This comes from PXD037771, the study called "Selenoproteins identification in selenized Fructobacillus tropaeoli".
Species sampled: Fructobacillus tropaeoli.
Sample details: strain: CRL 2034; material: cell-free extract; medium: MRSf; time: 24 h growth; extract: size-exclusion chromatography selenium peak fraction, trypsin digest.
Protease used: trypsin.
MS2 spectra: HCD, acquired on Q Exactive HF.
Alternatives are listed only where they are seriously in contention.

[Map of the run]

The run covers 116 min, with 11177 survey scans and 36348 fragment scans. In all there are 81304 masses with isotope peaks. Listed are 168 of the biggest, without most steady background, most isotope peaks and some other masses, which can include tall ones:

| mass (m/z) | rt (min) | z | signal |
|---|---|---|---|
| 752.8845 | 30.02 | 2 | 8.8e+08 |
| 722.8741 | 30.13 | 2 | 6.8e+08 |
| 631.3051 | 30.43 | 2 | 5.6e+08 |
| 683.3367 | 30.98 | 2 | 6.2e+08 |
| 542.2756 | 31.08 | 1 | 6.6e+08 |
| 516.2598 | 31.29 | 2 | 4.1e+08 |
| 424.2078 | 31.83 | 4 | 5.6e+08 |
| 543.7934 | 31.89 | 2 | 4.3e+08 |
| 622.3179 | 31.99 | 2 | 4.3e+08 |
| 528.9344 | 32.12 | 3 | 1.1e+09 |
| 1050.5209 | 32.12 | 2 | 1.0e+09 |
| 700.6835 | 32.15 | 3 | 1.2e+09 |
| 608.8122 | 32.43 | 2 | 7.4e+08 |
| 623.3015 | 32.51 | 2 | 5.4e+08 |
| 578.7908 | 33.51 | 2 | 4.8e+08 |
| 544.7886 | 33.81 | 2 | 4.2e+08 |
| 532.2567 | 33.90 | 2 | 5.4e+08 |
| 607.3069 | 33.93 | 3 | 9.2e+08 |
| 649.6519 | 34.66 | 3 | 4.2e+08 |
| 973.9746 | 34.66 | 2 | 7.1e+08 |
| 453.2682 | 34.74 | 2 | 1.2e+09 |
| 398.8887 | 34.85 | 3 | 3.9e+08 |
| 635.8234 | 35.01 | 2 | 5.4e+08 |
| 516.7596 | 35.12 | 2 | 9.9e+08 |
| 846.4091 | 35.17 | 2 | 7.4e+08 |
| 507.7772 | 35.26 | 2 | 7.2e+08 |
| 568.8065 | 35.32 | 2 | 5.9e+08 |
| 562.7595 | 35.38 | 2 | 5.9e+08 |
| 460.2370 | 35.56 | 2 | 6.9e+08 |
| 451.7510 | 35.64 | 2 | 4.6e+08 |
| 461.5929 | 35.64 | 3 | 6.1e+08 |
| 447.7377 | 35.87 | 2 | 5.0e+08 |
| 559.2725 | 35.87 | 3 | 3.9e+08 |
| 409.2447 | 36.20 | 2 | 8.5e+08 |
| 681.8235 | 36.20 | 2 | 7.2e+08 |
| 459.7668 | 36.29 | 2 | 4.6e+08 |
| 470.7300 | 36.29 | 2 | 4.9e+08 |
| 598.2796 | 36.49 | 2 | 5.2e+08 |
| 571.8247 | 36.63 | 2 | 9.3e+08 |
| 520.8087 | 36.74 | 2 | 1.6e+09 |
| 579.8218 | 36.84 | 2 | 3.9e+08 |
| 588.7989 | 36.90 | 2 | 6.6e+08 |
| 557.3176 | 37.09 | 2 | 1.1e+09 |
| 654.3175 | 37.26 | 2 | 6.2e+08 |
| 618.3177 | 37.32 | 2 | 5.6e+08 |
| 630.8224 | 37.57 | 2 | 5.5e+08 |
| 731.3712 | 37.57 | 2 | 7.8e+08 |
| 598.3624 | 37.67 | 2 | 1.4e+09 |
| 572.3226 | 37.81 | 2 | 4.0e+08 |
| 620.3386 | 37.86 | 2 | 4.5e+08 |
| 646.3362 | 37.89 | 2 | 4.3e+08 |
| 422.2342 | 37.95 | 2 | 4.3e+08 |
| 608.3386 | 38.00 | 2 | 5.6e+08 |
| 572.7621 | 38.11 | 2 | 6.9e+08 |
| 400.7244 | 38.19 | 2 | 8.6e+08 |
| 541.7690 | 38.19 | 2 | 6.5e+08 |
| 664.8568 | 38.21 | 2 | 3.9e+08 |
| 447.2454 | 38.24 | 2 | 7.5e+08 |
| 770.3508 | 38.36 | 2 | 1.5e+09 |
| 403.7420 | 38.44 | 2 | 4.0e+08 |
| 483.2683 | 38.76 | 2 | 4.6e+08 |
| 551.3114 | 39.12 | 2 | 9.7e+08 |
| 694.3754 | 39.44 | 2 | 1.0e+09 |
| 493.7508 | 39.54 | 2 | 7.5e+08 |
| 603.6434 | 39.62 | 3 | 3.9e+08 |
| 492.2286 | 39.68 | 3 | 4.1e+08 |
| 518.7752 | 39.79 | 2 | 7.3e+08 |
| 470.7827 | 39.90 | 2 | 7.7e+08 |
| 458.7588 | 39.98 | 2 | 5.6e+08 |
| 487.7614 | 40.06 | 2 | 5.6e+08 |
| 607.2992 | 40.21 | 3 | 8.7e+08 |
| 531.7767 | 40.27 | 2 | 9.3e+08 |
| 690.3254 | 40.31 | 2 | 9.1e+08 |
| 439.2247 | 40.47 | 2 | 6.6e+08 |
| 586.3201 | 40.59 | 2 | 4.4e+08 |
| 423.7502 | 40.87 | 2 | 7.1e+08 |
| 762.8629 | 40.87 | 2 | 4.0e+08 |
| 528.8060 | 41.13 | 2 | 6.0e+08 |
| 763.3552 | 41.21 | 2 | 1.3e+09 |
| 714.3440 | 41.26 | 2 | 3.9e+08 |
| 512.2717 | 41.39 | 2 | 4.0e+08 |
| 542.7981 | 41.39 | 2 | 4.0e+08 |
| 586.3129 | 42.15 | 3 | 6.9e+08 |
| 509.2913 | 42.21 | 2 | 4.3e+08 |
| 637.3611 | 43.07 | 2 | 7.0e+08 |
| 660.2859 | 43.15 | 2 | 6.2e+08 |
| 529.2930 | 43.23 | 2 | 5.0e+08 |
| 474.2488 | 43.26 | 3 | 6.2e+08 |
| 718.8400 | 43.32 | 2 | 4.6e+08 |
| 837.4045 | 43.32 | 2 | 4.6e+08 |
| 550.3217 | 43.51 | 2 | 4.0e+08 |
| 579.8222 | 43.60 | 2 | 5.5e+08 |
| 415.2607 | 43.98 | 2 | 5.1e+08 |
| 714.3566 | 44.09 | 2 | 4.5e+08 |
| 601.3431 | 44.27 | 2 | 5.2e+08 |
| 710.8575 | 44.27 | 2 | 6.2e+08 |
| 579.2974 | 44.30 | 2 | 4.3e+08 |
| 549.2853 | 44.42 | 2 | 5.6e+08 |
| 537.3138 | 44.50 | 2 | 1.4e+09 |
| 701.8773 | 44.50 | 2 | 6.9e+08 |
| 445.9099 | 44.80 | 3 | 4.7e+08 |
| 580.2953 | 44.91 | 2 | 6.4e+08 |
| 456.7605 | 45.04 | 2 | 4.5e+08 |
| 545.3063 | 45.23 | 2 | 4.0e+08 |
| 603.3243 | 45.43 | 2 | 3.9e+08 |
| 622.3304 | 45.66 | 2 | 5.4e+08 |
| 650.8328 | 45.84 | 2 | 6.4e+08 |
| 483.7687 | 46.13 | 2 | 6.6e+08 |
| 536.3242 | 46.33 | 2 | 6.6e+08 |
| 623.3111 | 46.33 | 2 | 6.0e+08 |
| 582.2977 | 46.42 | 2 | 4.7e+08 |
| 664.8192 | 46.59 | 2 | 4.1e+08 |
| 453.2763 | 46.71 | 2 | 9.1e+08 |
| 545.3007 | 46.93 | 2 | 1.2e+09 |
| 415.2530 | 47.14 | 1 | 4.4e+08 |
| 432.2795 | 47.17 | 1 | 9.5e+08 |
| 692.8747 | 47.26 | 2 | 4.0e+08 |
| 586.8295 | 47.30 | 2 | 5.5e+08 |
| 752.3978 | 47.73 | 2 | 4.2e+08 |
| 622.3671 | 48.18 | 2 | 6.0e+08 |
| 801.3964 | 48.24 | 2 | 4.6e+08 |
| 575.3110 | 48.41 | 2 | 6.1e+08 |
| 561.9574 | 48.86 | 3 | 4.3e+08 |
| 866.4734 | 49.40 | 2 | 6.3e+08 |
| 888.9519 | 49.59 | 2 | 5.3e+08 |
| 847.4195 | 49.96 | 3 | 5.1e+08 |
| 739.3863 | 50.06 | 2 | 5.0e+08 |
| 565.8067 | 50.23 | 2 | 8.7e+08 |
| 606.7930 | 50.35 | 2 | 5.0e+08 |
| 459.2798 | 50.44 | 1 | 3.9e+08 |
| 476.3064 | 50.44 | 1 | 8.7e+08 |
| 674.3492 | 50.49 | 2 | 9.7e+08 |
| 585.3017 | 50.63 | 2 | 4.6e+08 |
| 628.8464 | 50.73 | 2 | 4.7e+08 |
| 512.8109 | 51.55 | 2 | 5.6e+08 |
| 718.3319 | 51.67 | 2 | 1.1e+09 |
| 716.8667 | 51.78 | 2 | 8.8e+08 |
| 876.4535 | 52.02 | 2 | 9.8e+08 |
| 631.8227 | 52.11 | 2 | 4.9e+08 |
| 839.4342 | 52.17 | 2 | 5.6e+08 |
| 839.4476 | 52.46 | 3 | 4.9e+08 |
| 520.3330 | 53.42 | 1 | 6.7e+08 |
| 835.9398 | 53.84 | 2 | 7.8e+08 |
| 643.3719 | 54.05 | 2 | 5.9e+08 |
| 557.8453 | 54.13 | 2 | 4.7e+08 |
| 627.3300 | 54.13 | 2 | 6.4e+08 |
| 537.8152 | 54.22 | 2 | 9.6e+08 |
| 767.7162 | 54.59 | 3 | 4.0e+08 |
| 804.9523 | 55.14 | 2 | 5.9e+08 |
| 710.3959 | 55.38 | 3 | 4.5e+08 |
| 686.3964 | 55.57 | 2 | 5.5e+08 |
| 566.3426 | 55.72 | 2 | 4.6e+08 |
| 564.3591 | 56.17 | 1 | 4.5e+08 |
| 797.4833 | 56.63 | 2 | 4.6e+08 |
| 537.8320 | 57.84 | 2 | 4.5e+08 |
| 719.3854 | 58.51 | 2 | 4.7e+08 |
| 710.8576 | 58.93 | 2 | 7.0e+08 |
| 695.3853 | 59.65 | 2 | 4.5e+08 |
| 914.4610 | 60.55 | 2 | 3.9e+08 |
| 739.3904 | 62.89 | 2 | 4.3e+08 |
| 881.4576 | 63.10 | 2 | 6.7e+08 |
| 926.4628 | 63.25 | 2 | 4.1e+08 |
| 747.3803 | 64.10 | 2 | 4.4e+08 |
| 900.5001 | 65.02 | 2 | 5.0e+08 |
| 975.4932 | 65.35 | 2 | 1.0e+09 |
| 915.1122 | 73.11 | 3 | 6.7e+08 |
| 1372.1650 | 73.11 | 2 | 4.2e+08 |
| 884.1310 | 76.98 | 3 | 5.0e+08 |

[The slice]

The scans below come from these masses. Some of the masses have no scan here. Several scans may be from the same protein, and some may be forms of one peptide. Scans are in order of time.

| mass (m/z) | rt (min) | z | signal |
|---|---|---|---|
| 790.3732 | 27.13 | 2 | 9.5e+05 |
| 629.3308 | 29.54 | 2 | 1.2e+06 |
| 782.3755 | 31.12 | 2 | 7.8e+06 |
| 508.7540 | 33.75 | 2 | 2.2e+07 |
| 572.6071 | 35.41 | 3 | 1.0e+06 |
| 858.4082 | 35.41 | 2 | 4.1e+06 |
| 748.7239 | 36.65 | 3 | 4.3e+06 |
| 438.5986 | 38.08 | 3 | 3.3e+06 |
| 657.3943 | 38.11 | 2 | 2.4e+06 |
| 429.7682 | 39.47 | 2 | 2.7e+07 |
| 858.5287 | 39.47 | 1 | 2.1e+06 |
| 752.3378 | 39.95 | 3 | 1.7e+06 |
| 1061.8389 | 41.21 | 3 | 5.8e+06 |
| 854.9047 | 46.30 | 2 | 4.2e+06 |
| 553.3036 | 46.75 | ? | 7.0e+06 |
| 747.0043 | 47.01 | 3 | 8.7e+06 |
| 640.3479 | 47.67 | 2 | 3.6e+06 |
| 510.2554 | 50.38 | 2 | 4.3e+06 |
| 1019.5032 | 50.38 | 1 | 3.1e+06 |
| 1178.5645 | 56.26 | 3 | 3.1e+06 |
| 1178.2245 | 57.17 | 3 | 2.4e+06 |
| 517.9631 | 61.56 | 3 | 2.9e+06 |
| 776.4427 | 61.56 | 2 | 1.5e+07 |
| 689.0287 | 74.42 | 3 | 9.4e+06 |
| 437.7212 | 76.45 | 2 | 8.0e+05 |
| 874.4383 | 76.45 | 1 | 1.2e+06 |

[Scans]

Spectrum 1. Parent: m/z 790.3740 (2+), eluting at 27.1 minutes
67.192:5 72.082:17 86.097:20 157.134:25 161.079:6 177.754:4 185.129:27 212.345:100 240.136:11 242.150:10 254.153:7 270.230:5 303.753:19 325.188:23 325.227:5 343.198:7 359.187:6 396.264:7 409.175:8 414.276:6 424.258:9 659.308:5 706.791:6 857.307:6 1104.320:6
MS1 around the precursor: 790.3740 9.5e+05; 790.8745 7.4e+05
Peptide: ALGTVTTGQGNNGM(+15.99)DK - fairly high, 90%
Protein: Lipid II isoglutaminyl synthase (glutamine-hydrolyzing) subunit GatD (gatD, A0ABM9MTZ4)
Fragment assignments: imm. V (72.082), imm. L/I (86.097), a2 (157.134), b2 (185.129), b3 (242.150), b4-H2O (325.188), b4 (343.198), y3 (409.175), b5-H2O (424.258)

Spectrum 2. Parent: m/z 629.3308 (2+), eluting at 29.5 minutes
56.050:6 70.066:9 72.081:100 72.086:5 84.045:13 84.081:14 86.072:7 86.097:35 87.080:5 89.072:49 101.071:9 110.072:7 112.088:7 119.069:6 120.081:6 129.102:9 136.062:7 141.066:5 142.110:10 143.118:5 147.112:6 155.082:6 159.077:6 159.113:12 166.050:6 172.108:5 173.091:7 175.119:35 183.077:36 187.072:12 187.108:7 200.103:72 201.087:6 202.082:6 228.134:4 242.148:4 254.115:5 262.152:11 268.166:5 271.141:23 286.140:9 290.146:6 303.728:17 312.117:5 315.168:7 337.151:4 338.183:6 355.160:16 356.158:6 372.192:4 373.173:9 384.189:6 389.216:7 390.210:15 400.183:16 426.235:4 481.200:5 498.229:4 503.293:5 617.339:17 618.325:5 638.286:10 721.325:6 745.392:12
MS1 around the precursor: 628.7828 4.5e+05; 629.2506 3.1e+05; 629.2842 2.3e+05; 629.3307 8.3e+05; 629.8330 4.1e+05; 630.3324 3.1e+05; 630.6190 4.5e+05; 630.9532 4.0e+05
Peptide: AQAEIQNIQSR - high, 99%
Protein: Protein GrpE (grpE, A0A3F3H5W9)
Fragment assignments: imm. E-H2O (84.045), imm. L/I (86.097), imm. Q (101.071), imm. R-NH3 (112.088), a2 (172.108), y1 (175.119), b2-NH3 (183.077), b2 (200.103), b3-NH3 (254.115), y2 (262.152), b3 (271.141), y3 (390.210), b4 (400.183), y4 (503.293), y5 (617.339), y6 (745.392)

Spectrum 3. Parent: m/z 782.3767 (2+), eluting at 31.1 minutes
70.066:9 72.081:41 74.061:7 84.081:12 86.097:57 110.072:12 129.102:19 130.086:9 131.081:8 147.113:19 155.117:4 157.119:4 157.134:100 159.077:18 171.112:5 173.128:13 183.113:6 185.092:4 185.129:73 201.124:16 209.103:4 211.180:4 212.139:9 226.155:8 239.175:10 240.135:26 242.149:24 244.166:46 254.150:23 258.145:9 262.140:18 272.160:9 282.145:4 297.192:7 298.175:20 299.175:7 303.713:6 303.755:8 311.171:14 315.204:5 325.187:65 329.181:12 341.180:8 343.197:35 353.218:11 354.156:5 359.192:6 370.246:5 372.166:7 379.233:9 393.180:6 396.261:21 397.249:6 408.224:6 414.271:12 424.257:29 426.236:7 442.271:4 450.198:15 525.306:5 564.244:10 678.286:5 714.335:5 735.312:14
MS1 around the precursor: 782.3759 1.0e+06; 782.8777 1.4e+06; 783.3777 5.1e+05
Relative to scan 1, the neutral mass is about 15.99 Da lighter. The peaks in common include scan 1's b2, b3 and b4. Moved by the same mass: that scan's y3 to 393.180.
Peptide: ALGTVTTGQGNNGMDK - high, 99%
Protein: Lipid II isoglutaminyl synthase (glutamine-hydrolyzing) subunit GatD (gatD, A0ABM9MTZ4)
Fragment assignments: imm. V (72.081), imm. T (74.061), imm. K-NH3 (84.081), imm. L/I (86.097), y1-H2O (129.102), y1-NH3 (130.086), int GT-CO (131.081), y1 (147.113), a2 (157.134), int GT (159.077), int LG (171.112), int TV-CO (173.128), int TV-H2O (183.113), b2 (185.129), int TV (201.124), int GTV-H2O (240.135), b3 (242.149), int LGT-H2O (254.150), int GTV (258.145), y2 (262.140), int LGT (272.160), a4 (315.204), b4-H2O (325.187), b4 (343.197), int GTVT (359.192), y3 (393.180), a5 (414.271), b5-H2O (424.257), b5 (442.271), y4 (450.198), b6-H2O (525.306), y5 (564.244), y6 (678.286), y7 (735.312)

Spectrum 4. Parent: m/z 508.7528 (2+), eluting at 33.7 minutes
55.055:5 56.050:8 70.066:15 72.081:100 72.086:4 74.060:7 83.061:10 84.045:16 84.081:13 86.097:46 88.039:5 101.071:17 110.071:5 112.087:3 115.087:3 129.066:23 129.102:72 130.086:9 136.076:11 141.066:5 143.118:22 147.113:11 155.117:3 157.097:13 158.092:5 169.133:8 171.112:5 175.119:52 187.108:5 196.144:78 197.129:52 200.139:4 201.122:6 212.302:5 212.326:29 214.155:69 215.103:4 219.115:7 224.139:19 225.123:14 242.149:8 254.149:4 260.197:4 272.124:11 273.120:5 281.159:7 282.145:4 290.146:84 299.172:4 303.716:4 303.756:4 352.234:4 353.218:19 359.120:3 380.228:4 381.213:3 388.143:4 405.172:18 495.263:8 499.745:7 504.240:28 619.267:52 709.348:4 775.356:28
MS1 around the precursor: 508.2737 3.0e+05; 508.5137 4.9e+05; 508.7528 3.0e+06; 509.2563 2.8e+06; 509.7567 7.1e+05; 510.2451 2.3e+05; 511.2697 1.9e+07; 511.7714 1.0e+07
Peptide: QIGVDVDDR - high, 99%
Protein: Lipid II isoglutaminyl synthase (glutamine-hydrolyzing) subunit GatD (gatD, A0ABM9MTZ4)
Fragment assignments: imm. V (72.081), imm. Q-NH3 (84.045), imm. L/I (86.097), imm. D (88.039), a1 (101.071), imm. R-NH3 (112.087), int GV-CO (129.102), int IG-CO (143.118), int GV (157.097), y1-NH3 (158.092), int IG (171.112), y1 (175.119), int VD-CO (187.108), a2 (214.155), int VD (215.103), b2-H2O (224.139), b2-NH3 (225.123), b2 (242.149), int GVD (272.124), y2-NH3 (273.120), b3-H2O (281.159), b3-NH3 (282.145), y2 (290.146), b3 (299.172), b4-H2O (380.228), b4-NH3 (381.213), y3-NH3 (388.143), y3 (405.172), prec-H2O++ (499.745), y4 (504.240), y5 (619.267), b7-H2O (709.348), y7 (775.356)

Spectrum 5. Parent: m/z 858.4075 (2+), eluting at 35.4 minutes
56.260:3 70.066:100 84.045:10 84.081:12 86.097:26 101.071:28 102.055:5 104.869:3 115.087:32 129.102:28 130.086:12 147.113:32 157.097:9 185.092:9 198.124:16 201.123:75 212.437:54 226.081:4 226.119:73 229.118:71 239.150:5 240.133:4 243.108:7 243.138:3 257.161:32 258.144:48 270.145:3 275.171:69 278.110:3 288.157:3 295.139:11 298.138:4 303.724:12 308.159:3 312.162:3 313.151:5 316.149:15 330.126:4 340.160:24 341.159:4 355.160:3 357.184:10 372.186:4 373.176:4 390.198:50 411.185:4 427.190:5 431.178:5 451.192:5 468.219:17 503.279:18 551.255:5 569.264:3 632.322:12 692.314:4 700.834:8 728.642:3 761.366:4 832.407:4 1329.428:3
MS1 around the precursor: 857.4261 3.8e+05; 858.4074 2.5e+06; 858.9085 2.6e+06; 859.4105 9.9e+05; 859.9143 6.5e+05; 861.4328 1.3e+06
Peptide: DLSPQNQTAEEIDQK - high, 99%
Protein: Beta-lactamase class C family (AmpC) (FTRO_0060430, A0A3F3H3Z3)
Fragment assignments: imm. P (70.066), imm. E-H2O (84.045), imm. K-NH3 (84.081), imm. L/I (86.097), imm. Q (101.071), imm. E (102.055), y1-H2O (129.102), y1-NH3 (130.086), y1 (147.113), int SP-CO (157.097), int SP (185.092), int PQ-CO (198.124), a2 (201.123), int PQ (226.119), b2 (229.118), int QN (243.108), y2-H2O (257.161), y2-NH3 (258.144), y2 (275.171), a3 (288.157), int SPQ-H2O (295.139), b3-H2O (298.138), int SPQ (313.151), b3 (316.149), int AEE (330.126), int PQN (340.160), y3-H2O (372.186), y3-NH3 (373.176), y3 (390.198), int SPQN (427.190), int TAEE (431.178), int PQNQ (468.219), y4 (503.279), int PQNQT (569.264), y5 (632.322), y12-NH3++ (692.314), y12++ (700.834), y6 (761.366), y7 (832.407)

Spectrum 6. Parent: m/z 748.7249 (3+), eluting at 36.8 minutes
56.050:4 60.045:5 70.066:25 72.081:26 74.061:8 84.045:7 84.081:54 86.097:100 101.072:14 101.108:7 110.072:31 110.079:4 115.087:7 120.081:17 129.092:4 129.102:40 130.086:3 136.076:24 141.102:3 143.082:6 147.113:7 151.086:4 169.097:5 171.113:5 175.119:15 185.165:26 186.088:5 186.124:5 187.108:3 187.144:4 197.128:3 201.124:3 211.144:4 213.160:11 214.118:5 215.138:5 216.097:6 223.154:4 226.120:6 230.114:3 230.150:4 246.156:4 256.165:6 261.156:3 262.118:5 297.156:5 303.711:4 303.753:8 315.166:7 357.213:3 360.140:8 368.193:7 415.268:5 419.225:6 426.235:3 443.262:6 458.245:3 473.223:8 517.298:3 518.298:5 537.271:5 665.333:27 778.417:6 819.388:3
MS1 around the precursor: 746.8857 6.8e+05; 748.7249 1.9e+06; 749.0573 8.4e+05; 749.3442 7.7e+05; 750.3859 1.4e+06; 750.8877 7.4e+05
Peptide: unassigned

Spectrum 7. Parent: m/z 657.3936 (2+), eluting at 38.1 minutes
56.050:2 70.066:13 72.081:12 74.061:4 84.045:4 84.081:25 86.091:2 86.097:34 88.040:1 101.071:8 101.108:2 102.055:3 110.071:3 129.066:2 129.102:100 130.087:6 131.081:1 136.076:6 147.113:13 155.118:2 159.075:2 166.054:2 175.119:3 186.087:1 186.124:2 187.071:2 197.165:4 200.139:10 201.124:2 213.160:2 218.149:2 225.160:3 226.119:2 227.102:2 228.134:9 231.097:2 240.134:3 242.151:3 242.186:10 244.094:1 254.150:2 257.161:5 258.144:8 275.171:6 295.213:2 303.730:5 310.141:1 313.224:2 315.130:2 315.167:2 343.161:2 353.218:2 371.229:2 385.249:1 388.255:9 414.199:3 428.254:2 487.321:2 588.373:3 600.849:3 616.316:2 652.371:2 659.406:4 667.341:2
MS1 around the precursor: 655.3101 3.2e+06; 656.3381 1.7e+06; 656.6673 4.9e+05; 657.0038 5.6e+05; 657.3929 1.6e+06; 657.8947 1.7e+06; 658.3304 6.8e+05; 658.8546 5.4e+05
Peptide: IKADQVATVLQK - high, 99%
Protein: Protein GrpE (grpE, A0A3F3H5W9)
Fragment assignments: imm. V (72.081), imm. T (74.061), imm. Q-NH3 (84.045), imm. K-NH3 (84.081), imm. L/I (86.097), imm. D (88.040), imm. Q (101.071), imm. K (101.108), y1-H2O (129.102), y1-NH3 (130.087), y1 (147.113), b2-NH3 (225.160), b2 (242.186), y2-H2O (257.161), y2-NH3 (258.144), y2 (275.171), b3-H2O (295.213), b3 (313.224), int ADQ (315.130), int KAD (315.167), int DQV (343.161), y3-NH3 (371.229), y3 (388.255), int ADQV (414.199), b4 (428.254), y4 (487.321), y5 (588.373), y11++ (600.849), y6 (659.406)

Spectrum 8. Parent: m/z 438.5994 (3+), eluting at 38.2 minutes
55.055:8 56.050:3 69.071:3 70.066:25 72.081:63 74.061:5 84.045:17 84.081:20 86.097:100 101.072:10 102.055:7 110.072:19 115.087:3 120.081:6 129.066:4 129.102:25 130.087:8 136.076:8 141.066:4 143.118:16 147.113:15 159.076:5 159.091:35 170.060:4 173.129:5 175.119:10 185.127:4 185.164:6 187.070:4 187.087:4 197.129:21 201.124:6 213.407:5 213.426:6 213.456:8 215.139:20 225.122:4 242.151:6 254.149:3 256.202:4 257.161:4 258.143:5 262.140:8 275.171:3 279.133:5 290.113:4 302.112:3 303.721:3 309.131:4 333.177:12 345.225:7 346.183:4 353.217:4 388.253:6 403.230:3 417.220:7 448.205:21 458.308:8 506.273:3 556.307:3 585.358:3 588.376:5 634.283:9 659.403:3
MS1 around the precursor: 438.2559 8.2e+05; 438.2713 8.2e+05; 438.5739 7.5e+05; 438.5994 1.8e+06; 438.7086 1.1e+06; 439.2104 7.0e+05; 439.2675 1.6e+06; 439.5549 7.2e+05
The same neutral mass as scan 7, in a different charge state and at about the same time. The peaks in common include that scan's y1, y2, y3, y5 and y6.
Peptide: IKADQVATVLQK - high, 98%
Protein: Protein GrpE (grpE, A0A3F3H5W9)
Fragment assignments: imm. V (72.081), y1++ (74.061), imm. Q-NH3 (84.045), imm. K-NH3 (84.081), imm. L/I (86.097), imm. Q (101.072), y1-H2O (129.102), y1-NH3 (130.087), y1 (147.113), y2-H2O (257.161), y2-NH3 (258.143), y2 (275.171), y3 (388.253), b5 (556.307), y5 (588.376), y6 (659.403)

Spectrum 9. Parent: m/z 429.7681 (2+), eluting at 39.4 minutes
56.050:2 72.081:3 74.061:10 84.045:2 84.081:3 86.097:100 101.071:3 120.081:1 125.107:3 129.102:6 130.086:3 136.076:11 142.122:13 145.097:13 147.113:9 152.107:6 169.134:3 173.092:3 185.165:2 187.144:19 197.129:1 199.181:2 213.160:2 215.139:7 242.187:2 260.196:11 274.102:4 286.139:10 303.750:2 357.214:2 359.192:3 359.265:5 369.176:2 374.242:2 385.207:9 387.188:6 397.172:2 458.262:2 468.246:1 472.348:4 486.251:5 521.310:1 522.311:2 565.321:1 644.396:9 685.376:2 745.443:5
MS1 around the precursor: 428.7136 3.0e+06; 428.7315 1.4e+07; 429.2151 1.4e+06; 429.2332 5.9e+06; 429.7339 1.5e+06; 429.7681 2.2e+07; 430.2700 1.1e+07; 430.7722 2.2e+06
Peptide: LTGDIVIK - high, 99%
Protein: Lipid II isoglutaminyl synthase (glutamine-hydrolyzing) subunit GatD (gatD, A0ABM9MTZ4)
Fragment assignments: imm. V (72.081), imm. T (74.061), imm. K-NH3 (84.081), imm. L/I (86.097), y1-H2O (129.102), y1-NH3 (130.086), y1 (147.113), int IV-CO (185.165), a2 (187.144), b2-H2O (197.129), int IV (213.160), b2 (215.139), y2-H2O (242.187), y2 (260.196), int TGD (274.102), int GDI (286.139), a4 (359.192), y3 (359.265), b4-H2O (369.176), int GDIV (385.207), b4 (387.188), y4 (472.348), y6 (644.396), y7 (745.443)

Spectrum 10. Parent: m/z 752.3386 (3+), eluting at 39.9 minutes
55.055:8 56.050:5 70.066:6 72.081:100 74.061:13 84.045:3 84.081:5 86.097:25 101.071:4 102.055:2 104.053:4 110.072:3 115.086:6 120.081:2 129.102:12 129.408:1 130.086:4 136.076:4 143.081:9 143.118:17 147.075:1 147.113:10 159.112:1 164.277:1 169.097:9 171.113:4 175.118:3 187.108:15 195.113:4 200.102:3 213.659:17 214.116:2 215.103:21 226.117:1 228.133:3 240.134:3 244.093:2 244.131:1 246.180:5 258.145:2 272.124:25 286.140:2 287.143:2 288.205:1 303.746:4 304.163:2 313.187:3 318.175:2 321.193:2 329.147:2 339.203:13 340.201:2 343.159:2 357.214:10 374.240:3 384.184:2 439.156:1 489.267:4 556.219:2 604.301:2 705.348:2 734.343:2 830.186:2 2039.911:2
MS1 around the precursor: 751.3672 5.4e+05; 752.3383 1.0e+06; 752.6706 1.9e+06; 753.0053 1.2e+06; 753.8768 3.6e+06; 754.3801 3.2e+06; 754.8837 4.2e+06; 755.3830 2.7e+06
Peptide: VDGIGVMDHYTTNM(+15.99)TDDQVK - low, 45% or VDGIGVM(+15.99)DHYTTNMTDDQVK - low, 45%
Protein: Lipid II isoglutaminyl synthase (glutamine-hydrolyzing) subunit GatD (gatD, A0ABM9MTZ4)
Fragment assignments (first sequence): imm. V (72.081), y1++ (74.061), imm. Q-NH3 (84.045), imm. K-NH3 (84.081), imm. L/I (86.097), imm. Q (101.071), imm. M (104.053), imm. H (110.072), y1-H2O (129.102), y1-NH3 (130.086), imm. Y (136.076), int GI-CO (143.118), y1 (147.113), int GI (171.113), a2 (187.108), b2 (215.103), int QV (228.133), int DQ (244.093), a3 (244.131), y2 (246.180), b3 (272.124), int DGI (286.140), int DQV (343.159), y3-NH3 (357.214), y3 (374.240), y4 (489.267), y5 (604.301), y6 (705.348)

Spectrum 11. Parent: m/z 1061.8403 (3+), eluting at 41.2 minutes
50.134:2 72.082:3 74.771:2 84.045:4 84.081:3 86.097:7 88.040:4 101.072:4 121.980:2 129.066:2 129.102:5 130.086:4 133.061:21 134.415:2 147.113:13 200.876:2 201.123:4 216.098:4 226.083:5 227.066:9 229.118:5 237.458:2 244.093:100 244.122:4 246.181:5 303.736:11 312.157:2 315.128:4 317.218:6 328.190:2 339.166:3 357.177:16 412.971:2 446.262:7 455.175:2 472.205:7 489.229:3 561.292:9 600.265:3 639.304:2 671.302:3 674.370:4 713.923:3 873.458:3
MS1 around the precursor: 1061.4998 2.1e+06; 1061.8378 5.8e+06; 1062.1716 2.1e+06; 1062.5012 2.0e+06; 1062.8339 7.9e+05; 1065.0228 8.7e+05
Peptide: no peptide assigned

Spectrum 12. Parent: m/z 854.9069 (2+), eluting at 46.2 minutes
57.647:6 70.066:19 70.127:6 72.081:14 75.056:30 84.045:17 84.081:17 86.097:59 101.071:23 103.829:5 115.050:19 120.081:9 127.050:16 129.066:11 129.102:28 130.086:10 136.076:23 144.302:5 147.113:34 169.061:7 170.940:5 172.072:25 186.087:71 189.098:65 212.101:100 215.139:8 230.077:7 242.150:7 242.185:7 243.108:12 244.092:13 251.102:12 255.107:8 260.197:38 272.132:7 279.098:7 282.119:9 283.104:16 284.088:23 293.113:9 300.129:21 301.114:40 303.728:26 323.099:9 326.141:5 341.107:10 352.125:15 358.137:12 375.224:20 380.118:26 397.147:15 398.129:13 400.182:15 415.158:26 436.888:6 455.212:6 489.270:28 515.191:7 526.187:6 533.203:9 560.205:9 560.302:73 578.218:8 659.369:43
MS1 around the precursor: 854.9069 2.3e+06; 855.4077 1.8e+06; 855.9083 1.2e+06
Peptide: GGGQDYEETIVANDLK - high, 99%
Protein: Lipid II isoglutaminyl synthase (glutamine-hydrolyzing) subunit GatD (gatD, A0ABM9MTZ4)
Fragment assignments: imm. V (72.081), imm. E-H2O (84.045), imm. K-NH3 (84.081), imm. L/I (86.097), imm. Q (101.071), b2 (115.050), y1-H2O (129.102), y1-NH3 (130.086), imm. Y (136.076), y1 (147.113), b3 (172.072), int GQ (186.087), int TI (215.139), int ND (230.077), y2-H2O (242.185), int GGQ (243.108), int QD (244.092), int DY-CO (251.102), y2 (260.197), int DY (279.098), b4-H2O (282.119), b4-NH3 (283.104), int YE (293.113), b4 (300.129), int GQD (301.114), int GGQD (358.137), y3 (375.224), b5-H2O (397.147), b5-NH3 (398.129), int VAND (400.182), b5 (415.158), y4 (489.270), b6-H2O (560.205), y5 (560.302), b6 (578.218), y6 (659.369)

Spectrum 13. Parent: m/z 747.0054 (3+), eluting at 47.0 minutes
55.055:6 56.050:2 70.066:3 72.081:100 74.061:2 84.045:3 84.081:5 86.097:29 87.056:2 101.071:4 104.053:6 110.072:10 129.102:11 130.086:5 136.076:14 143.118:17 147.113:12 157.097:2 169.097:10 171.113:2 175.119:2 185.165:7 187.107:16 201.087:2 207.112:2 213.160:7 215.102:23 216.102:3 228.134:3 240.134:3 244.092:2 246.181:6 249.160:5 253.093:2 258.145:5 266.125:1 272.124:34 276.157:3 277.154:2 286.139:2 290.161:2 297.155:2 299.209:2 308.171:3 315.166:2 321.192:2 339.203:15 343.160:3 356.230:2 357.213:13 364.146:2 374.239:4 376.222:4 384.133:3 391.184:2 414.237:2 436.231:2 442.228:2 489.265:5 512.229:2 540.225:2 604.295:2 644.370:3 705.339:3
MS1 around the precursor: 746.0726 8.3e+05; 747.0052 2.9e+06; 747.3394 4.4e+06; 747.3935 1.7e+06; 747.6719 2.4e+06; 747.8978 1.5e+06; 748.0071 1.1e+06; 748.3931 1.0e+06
Peptide: VDGIGVMDHYTTNMTDDQVK - fairly high, 90%
Protein: Lipid II isoglutaminyl synthase (glutamine-hydrolyzing) subunit GatD (gatD, A0ABM9MTZ4)
Fragment assignments: imm. V (72.081), y1++ (74.061), imm. Q-NH3 (84.045), imm. K-NH3 (84.081), imm. L/I (86.097), imm. N (87.056), imm. Q (101.071), imm. M (104.053), imm. H (110.072), y1-H2O (129.102), y1-NH3 (130.086), imm. Y (136.076), int GI-CO (143.118), y1 (147.113), int GV (157.097), int GI (171.113), a2 (187.107), b2 (215.102), int QV (228.134), int DQ (244.092), y2 (246.181), int DH (253.093), b3 (272.124), int DGI (286.139), int DQV (343.160), y3-H2O (356.230), y3-NH3 (357.213), y3 (374.239), int MDH (384.133), a5 (414.237), b5 (442.228), y4 (489.265), y5 (604.295), y6 (705.339)

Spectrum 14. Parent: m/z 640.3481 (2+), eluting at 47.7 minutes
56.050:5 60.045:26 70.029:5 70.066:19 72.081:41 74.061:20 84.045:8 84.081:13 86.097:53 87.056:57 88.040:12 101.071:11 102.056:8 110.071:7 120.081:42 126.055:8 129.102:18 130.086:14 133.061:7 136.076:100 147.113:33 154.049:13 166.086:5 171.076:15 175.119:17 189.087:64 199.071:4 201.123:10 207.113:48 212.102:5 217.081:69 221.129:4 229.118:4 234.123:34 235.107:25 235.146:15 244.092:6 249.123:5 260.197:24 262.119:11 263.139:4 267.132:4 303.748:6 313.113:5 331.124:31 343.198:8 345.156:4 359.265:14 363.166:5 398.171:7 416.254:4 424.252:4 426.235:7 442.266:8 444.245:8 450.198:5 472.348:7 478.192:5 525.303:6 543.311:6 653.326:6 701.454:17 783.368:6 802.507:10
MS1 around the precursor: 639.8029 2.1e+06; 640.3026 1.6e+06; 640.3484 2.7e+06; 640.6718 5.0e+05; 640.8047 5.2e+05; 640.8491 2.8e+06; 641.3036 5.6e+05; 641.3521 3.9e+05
Peptide: SENFTGTALVIK - high, 99%
Protein: Beta-lactamase class C family (AmpC) (FTRO_0060430, A0A3F3H3Z3)
Fragment assignments: a1 (60.045), imm. V (72.081), imm. T (74.061), imm. E-H2O (84.045), imm. K-NH3 (84.081), imm. L/I (86.097), imm. N (87.056), imm. E (102.056), imm. F (120.081), y1-H2O (129.102), y1-NH3 (130.086), y1 (147.113), a2 (189.087), b2-H2O (199.071), b2 (217.081), int FT-CO (221.129), int NF-CO (234.123), int EN (244.092), int FT (249.123), y2 (260.197), int NF (262.119), b3-H2O (313.113), b3 (331.124), int GTAL (343.198), int NFT-H2O (345.156), y3 (359.265), int NFT (363.166), a4 (450.198), y4 (472.348), b4 (478.192), y7 (701.454), y8 (802.507)

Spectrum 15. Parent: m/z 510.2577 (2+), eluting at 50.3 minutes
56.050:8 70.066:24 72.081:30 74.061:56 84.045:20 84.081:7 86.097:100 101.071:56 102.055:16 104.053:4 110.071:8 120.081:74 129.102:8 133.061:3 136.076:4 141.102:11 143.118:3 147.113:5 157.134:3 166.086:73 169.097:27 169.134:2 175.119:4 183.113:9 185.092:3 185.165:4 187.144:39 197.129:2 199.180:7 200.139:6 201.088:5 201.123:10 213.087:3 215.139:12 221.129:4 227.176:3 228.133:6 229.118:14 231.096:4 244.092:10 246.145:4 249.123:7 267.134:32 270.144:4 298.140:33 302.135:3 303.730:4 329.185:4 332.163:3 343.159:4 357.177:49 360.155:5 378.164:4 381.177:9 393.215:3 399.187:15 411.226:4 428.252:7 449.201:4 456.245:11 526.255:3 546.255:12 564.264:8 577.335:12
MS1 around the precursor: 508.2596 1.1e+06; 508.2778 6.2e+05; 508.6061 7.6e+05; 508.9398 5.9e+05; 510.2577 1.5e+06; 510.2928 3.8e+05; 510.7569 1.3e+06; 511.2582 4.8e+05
Peptide: LDQVPAETF - high, 99%
Protein: Lipid II isoglutaminyl synthase (glutamine-hydrolyzing) subunit GatD (gatD, A0ABM9MTZ4)
Fragment assignments: imm. P (70.066), imm. V (72.081), imm. T (74.061), imm. E-H2O (84.045), imm. L/I (86.097), imm. Q (101.071), imm. E (102.055), imm. F (120.081), int PA-CO (141.102), y1 (166.086), int PA (169.097), int VP-CO (169.134), int VP (197.129), int QV-CO (200.139), int AE (201.088), a2 (201.123), int ET-H2O (213.087), int QV (228.133), b2 (229.118), int ET (231.096), int DQ (244.092), y2-H2O (249.123), y2 (267.134), int PAE (298.140), int AET (302.135), a3 (329.185), int DQV (343.159), b3 (357.177), y3-H2O (378.164), int PAET (399.187), a4 (428.252), y4-H2O (449.201), b4 (456.245), y5-H2O (546.255), y5 (564.264)

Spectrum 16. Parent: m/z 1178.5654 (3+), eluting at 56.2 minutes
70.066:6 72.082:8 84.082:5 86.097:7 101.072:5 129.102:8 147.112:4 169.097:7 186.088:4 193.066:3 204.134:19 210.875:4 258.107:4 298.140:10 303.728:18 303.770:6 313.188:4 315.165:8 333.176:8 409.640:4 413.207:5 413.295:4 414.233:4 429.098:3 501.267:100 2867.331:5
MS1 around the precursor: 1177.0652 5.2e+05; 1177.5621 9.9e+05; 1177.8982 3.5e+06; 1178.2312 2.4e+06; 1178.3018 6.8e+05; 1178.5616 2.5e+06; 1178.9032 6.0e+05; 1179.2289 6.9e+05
Peptide: QALTTNGIQEVGQVGDDFDPNTMQGVQSVPAEGK isolated at M+3 - low, 45% or QALTTN(+0.98)GIQEVGQVGDDFDPNTMQGVQSVPAEGK isolated at M+2 - very low, 10%
Protein: Protein GrpE (grpE, A0A3F3H5W9), if the peptide is right
Fragment assignments (first sequence): imm. P (70.066), imm. V (72.082), imm. K-NH3 (84.082), imm. L/I (86.097), a1 (101.072), y1-H2O (129.102), y1 (147.112), int PA (169.097), int GQ (186.088), y2 (204.134), int QE (258.107), int PAE (298.140), b3 (313.188), y3-H2O (315.165), y3 (333.176), b4 (414.233), y5 (501.267)

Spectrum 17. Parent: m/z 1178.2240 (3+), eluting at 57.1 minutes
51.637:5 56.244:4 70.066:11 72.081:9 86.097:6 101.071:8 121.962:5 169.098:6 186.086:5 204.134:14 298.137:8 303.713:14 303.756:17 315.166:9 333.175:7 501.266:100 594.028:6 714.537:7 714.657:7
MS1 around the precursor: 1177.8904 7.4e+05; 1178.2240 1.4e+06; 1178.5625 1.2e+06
Peptide: QALTTN(+0.98)GIQEVGQVGDDFDPNTMQGVQSVPAEGK isolated at M+1 - low, 45% or QALTTNGIQEVGQVGDDFDPN(+0.98)TMQGVQSVPAEGK isolated at M+1 - very low, 5%
Protein: Protein GrpE (grpE, A0A3F3H5W9), if the peptide is right
Fragment assignments (first sequence): imm. P (70.066), imm. V (72.081), imm. L/I (86.097), a1 (101.071), int PA (169.098), int GQ (186.086), y2 (204.134), y3-H2O (315.166), y3 (333.175), y5 (501.266)

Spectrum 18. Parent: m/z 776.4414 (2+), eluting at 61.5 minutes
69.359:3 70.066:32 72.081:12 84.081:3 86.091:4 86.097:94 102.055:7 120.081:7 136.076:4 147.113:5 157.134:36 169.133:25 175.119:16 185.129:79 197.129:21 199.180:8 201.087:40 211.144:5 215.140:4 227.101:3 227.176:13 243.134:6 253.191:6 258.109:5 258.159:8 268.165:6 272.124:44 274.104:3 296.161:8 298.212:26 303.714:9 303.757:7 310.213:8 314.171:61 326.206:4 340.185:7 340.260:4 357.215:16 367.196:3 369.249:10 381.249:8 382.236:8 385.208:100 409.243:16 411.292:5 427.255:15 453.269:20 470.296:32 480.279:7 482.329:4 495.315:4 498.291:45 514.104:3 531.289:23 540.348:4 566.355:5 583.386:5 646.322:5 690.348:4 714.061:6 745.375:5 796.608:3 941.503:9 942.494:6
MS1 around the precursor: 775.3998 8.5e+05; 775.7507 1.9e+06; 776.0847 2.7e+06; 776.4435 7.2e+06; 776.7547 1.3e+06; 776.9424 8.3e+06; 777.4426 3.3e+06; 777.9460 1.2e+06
Peptide: LAEAILPVVDNLER - high, 99%
Protein: Protein GrpE (grpE, A0A3F3H5W9)
Fragment assignments: imm. P (70.066), imm. V (72.081), imm. L/I (86.097), imm. E (102.055), a2 (157.134), int PV-CO (169.133), y1 (175.119), b2 (185.129), int PV (197.129), int IL-CO (199.180), int AE (201.087), int LP (211.144), int LE-CO (215.140), int IL (227.176), int LE (243.134), int AEA (272.124), b3-H2O (296.161), int AIL (298.212), int LPV (310.213), b3 (314.171), a4 (357.215), b4-H2O (367.196), b4 (385.208), int EAIL (427.255), a5 (470.296), b5-H2O (480.279), b5 (498.291), y4 (531.289), y5 (646.322), y6 (745.375), y8 (941.503)

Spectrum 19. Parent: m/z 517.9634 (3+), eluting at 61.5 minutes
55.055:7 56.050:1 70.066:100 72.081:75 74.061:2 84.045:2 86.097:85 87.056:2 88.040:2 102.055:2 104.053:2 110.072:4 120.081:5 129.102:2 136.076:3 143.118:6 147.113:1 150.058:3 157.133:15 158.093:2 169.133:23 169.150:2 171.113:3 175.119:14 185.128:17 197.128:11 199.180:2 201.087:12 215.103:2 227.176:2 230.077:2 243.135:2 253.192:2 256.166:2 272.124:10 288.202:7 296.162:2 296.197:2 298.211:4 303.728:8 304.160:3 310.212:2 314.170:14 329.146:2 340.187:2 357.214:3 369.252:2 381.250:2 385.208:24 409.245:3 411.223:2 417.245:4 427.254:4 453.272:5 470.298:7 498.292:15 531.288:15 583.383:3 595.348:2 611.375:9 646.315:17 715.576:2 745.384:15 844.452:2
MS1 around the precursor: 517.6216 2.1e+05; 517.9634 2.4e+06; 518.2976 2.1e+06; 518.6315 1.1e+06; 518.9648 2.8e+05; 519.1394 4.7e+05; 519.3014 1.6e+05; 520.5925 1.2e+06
The same neutral mass as scan 18, at another charge and at about the same time. Recurring here: scan 18's b2, b3, b4, b5, y1, y4, y5 and y6.
Peptide: LAEAILPVVDNLER - high, 99%
Protein: Protein GrpE (grpE, A0A3F3H5W9)
Fragment assignments: imm. P (70.066), imm. V (72.081), imm. E-H2O (84.045), imm. L/I (86.097), imm. N (87.056), imm. D (88.040), imm. E (102.055), a2 (157.133), y1-NH3 (158.093), int PV-CO (169.133), y1 (175.119), b2 (185.128), int PV (197.128), int IL-CO (199.180), int AE (201.087), int VD (215.103), int IL (227.176), int DN (230.077), int LE (243.135), int AEA (272.124), b3-H2O (296.162), int PVV (296.197), int AIL (298.211), y2 (304.160), int LPV (310.212), b3 (314.170), int VDN (329.146), a4 (357.214), b4 (385.208), int PVVD (411.223), y3 (417.245), int EAIL (427.254), a5 (470.298), b5 (498.292), y4 (531.288), a6 (583.383), b6 (611.375), y5 (646.315), y6 (745.384), y7 (844.452)

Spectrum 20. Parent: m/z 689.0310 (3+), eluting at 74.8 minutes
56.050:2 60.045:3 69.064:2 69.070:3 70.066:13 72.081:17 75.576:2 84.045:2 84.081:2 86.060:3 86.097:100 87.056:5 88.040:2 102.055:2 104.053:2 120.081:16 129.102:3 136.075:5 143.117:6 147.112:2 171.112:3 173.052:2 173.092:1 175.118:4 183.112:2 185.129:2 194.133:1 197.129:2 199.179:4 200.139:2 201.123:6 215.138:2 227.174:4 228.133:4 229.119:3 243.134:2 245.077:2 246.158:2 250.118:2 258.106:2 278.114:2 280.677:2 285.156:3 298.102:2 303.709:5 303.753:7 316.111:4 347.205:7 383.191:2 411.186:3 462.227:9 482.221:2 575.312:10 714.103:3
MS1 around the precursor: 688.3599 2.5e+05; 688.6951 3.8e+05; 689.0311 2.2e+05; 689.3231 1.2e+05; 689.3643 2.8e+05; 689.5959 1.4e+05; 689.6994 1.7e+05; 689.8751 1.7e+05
Peptide: unassigned

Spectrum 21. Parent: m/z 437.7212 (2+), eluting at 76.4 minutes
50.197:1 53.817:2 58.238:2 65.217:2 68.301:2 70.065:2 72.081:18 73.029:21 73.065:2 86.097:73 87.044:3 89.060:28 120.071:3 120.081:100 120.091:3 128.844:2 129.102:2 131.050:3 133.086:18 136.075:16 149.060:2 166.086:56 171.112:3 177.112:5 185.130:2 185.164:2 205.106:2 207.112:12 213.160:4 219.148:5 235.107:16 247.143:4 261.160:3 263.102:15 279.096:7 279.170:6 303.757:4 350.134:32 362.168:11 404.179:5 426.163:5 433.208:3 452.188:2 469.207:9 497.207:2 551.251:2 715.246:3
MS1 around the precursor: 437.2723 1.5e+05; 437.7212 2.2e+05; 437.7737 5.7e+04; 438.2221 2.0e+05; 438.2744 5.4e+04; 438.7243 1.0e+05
Peptide: AYDFVLF - fairly high, 95%
Protein: Lipid II isoglutaminyl synthase (glutamine-hydrolyzing) subunit GatD (gatD, A0ABM9MTZ4)
Fragment assignments: imm. V (72.081), imm. L/I (86.097), imm. F (120.081), imm. Y (136.075), y1 (166.086), int VL-CO (185.164), a2 (207.112), int VL (213.160), int FV-CO (219.148), b2 (235.107), int FV (247.143), y2-H2O (261.160), int DF (263.102), int YD (279.096), y2 (279.170), b3 (350.134), int DFV (362.168), int YDF (426.163), a4 (469.207), b4 (497.207)

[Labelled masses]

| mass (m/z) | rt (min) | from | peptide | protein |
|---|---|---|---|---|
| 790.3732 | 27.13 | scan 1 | ALGTVTTGQGNNGM(+15.99)DK | gatD |
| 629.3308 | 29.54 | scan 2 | AQAEIQNIQSR | grpE |
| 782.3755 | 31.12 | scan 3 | ALGTVTTGQGNNGMDK | gatD |
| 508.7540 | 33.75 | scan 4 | QIGVDVDDR | gatD |
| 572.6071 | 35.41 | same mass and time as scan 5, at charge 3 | DLSPQNQTAEEIDQK | Beta-lactamase class C family (AmpC) (A0A3F3H3Z3) |
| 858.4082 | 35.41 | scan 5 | DLSPQNQTAEEIDQK | Beta-lactamase class C family (AmpC) (A0A3F3H3Z3) |
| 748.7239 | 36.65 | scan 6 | no label | - |
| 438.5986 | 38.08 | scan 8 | IKADQVATVLQK | grpE |
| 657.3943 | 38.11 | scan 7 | IKADQVATVLQK | grpE |
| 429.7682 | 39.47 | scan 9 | LTGDIVIK | gatD |
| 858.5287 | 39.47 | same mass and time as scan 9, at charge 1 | LTGDIVIK | gatD |
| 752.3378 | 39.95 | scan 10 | VDGIGVMDHYTTNM(+15.99)TDDQVK (site uncertain) | gatD |
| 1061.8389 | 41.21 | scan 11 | no label | - |
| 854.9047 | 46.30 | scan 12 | GGGQDYEETIVANDLK | gatD |
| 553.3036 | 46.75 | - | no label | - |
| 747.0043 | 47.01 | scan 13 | VDGIGVMDHYTTNMTDDQVK | gatD |
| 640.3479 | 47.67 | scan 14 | SENFTGTALVIK | Beta-lactamase class C family (AmpC) (A0A3F3H3Z3) |
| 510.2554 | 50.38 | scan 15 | LDQVPAETF | gatD |
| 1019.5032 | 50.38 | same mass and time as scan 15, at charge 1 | LDQVPAETF | gatD |
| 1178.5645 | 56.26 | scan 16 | QALTTNGIQEVGQVGDDFDPNTMQGVQSVPAEGK isolated at M+3 (only a guess) | grpE, if the peptide is right |
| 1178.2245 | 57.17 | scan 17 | QALTTN(+0.98)GIQEVGQVGDDFDPNTMQGVQSVPAEGK isolated at M+1 (only a guess) | grpE, if the peptide is right |
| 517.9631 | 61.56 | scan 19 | LAEAILPVVDNLER | grpE |
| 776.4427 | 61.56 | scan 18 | LAEAILPVVDNLER | grpE |
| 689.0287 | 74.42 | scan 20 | no label | - |
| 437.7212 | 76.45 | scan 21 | AYDFVLF | gatD |
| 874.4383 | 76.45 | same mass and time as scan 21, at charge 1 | AYDFVLF | gatD |

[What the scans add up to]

- Scans 1, 3, 4, 9, 10, 12, 13, 15 and 21: 7 peptides of Lipid II isoglutaminyl synthase (glutamine-hydrolyzing) subunit GatD (gatD, A0ABM9MTZ4). These scans cover residues 34-42, 54-76, 114-133, 140-147, 173-188 and 235-243 of its 243 residues.
- Scans 2, 7, 8, 18 and 19: 3 peptides of Protein GrpE (grpE, A0A3F3H5W9). These scans cover residues 71-81, 97-110 and 172-183 of its 201 residues. Scans 16 and 17 may belong here too.
- Scans 5 and 14: 2 peptides of Beta-lactamase class C family (AmpC) (FTRO_0060430, A0A3F3H3Z3). These scans cover residues 69-83 and 86-97 of its 392 residues.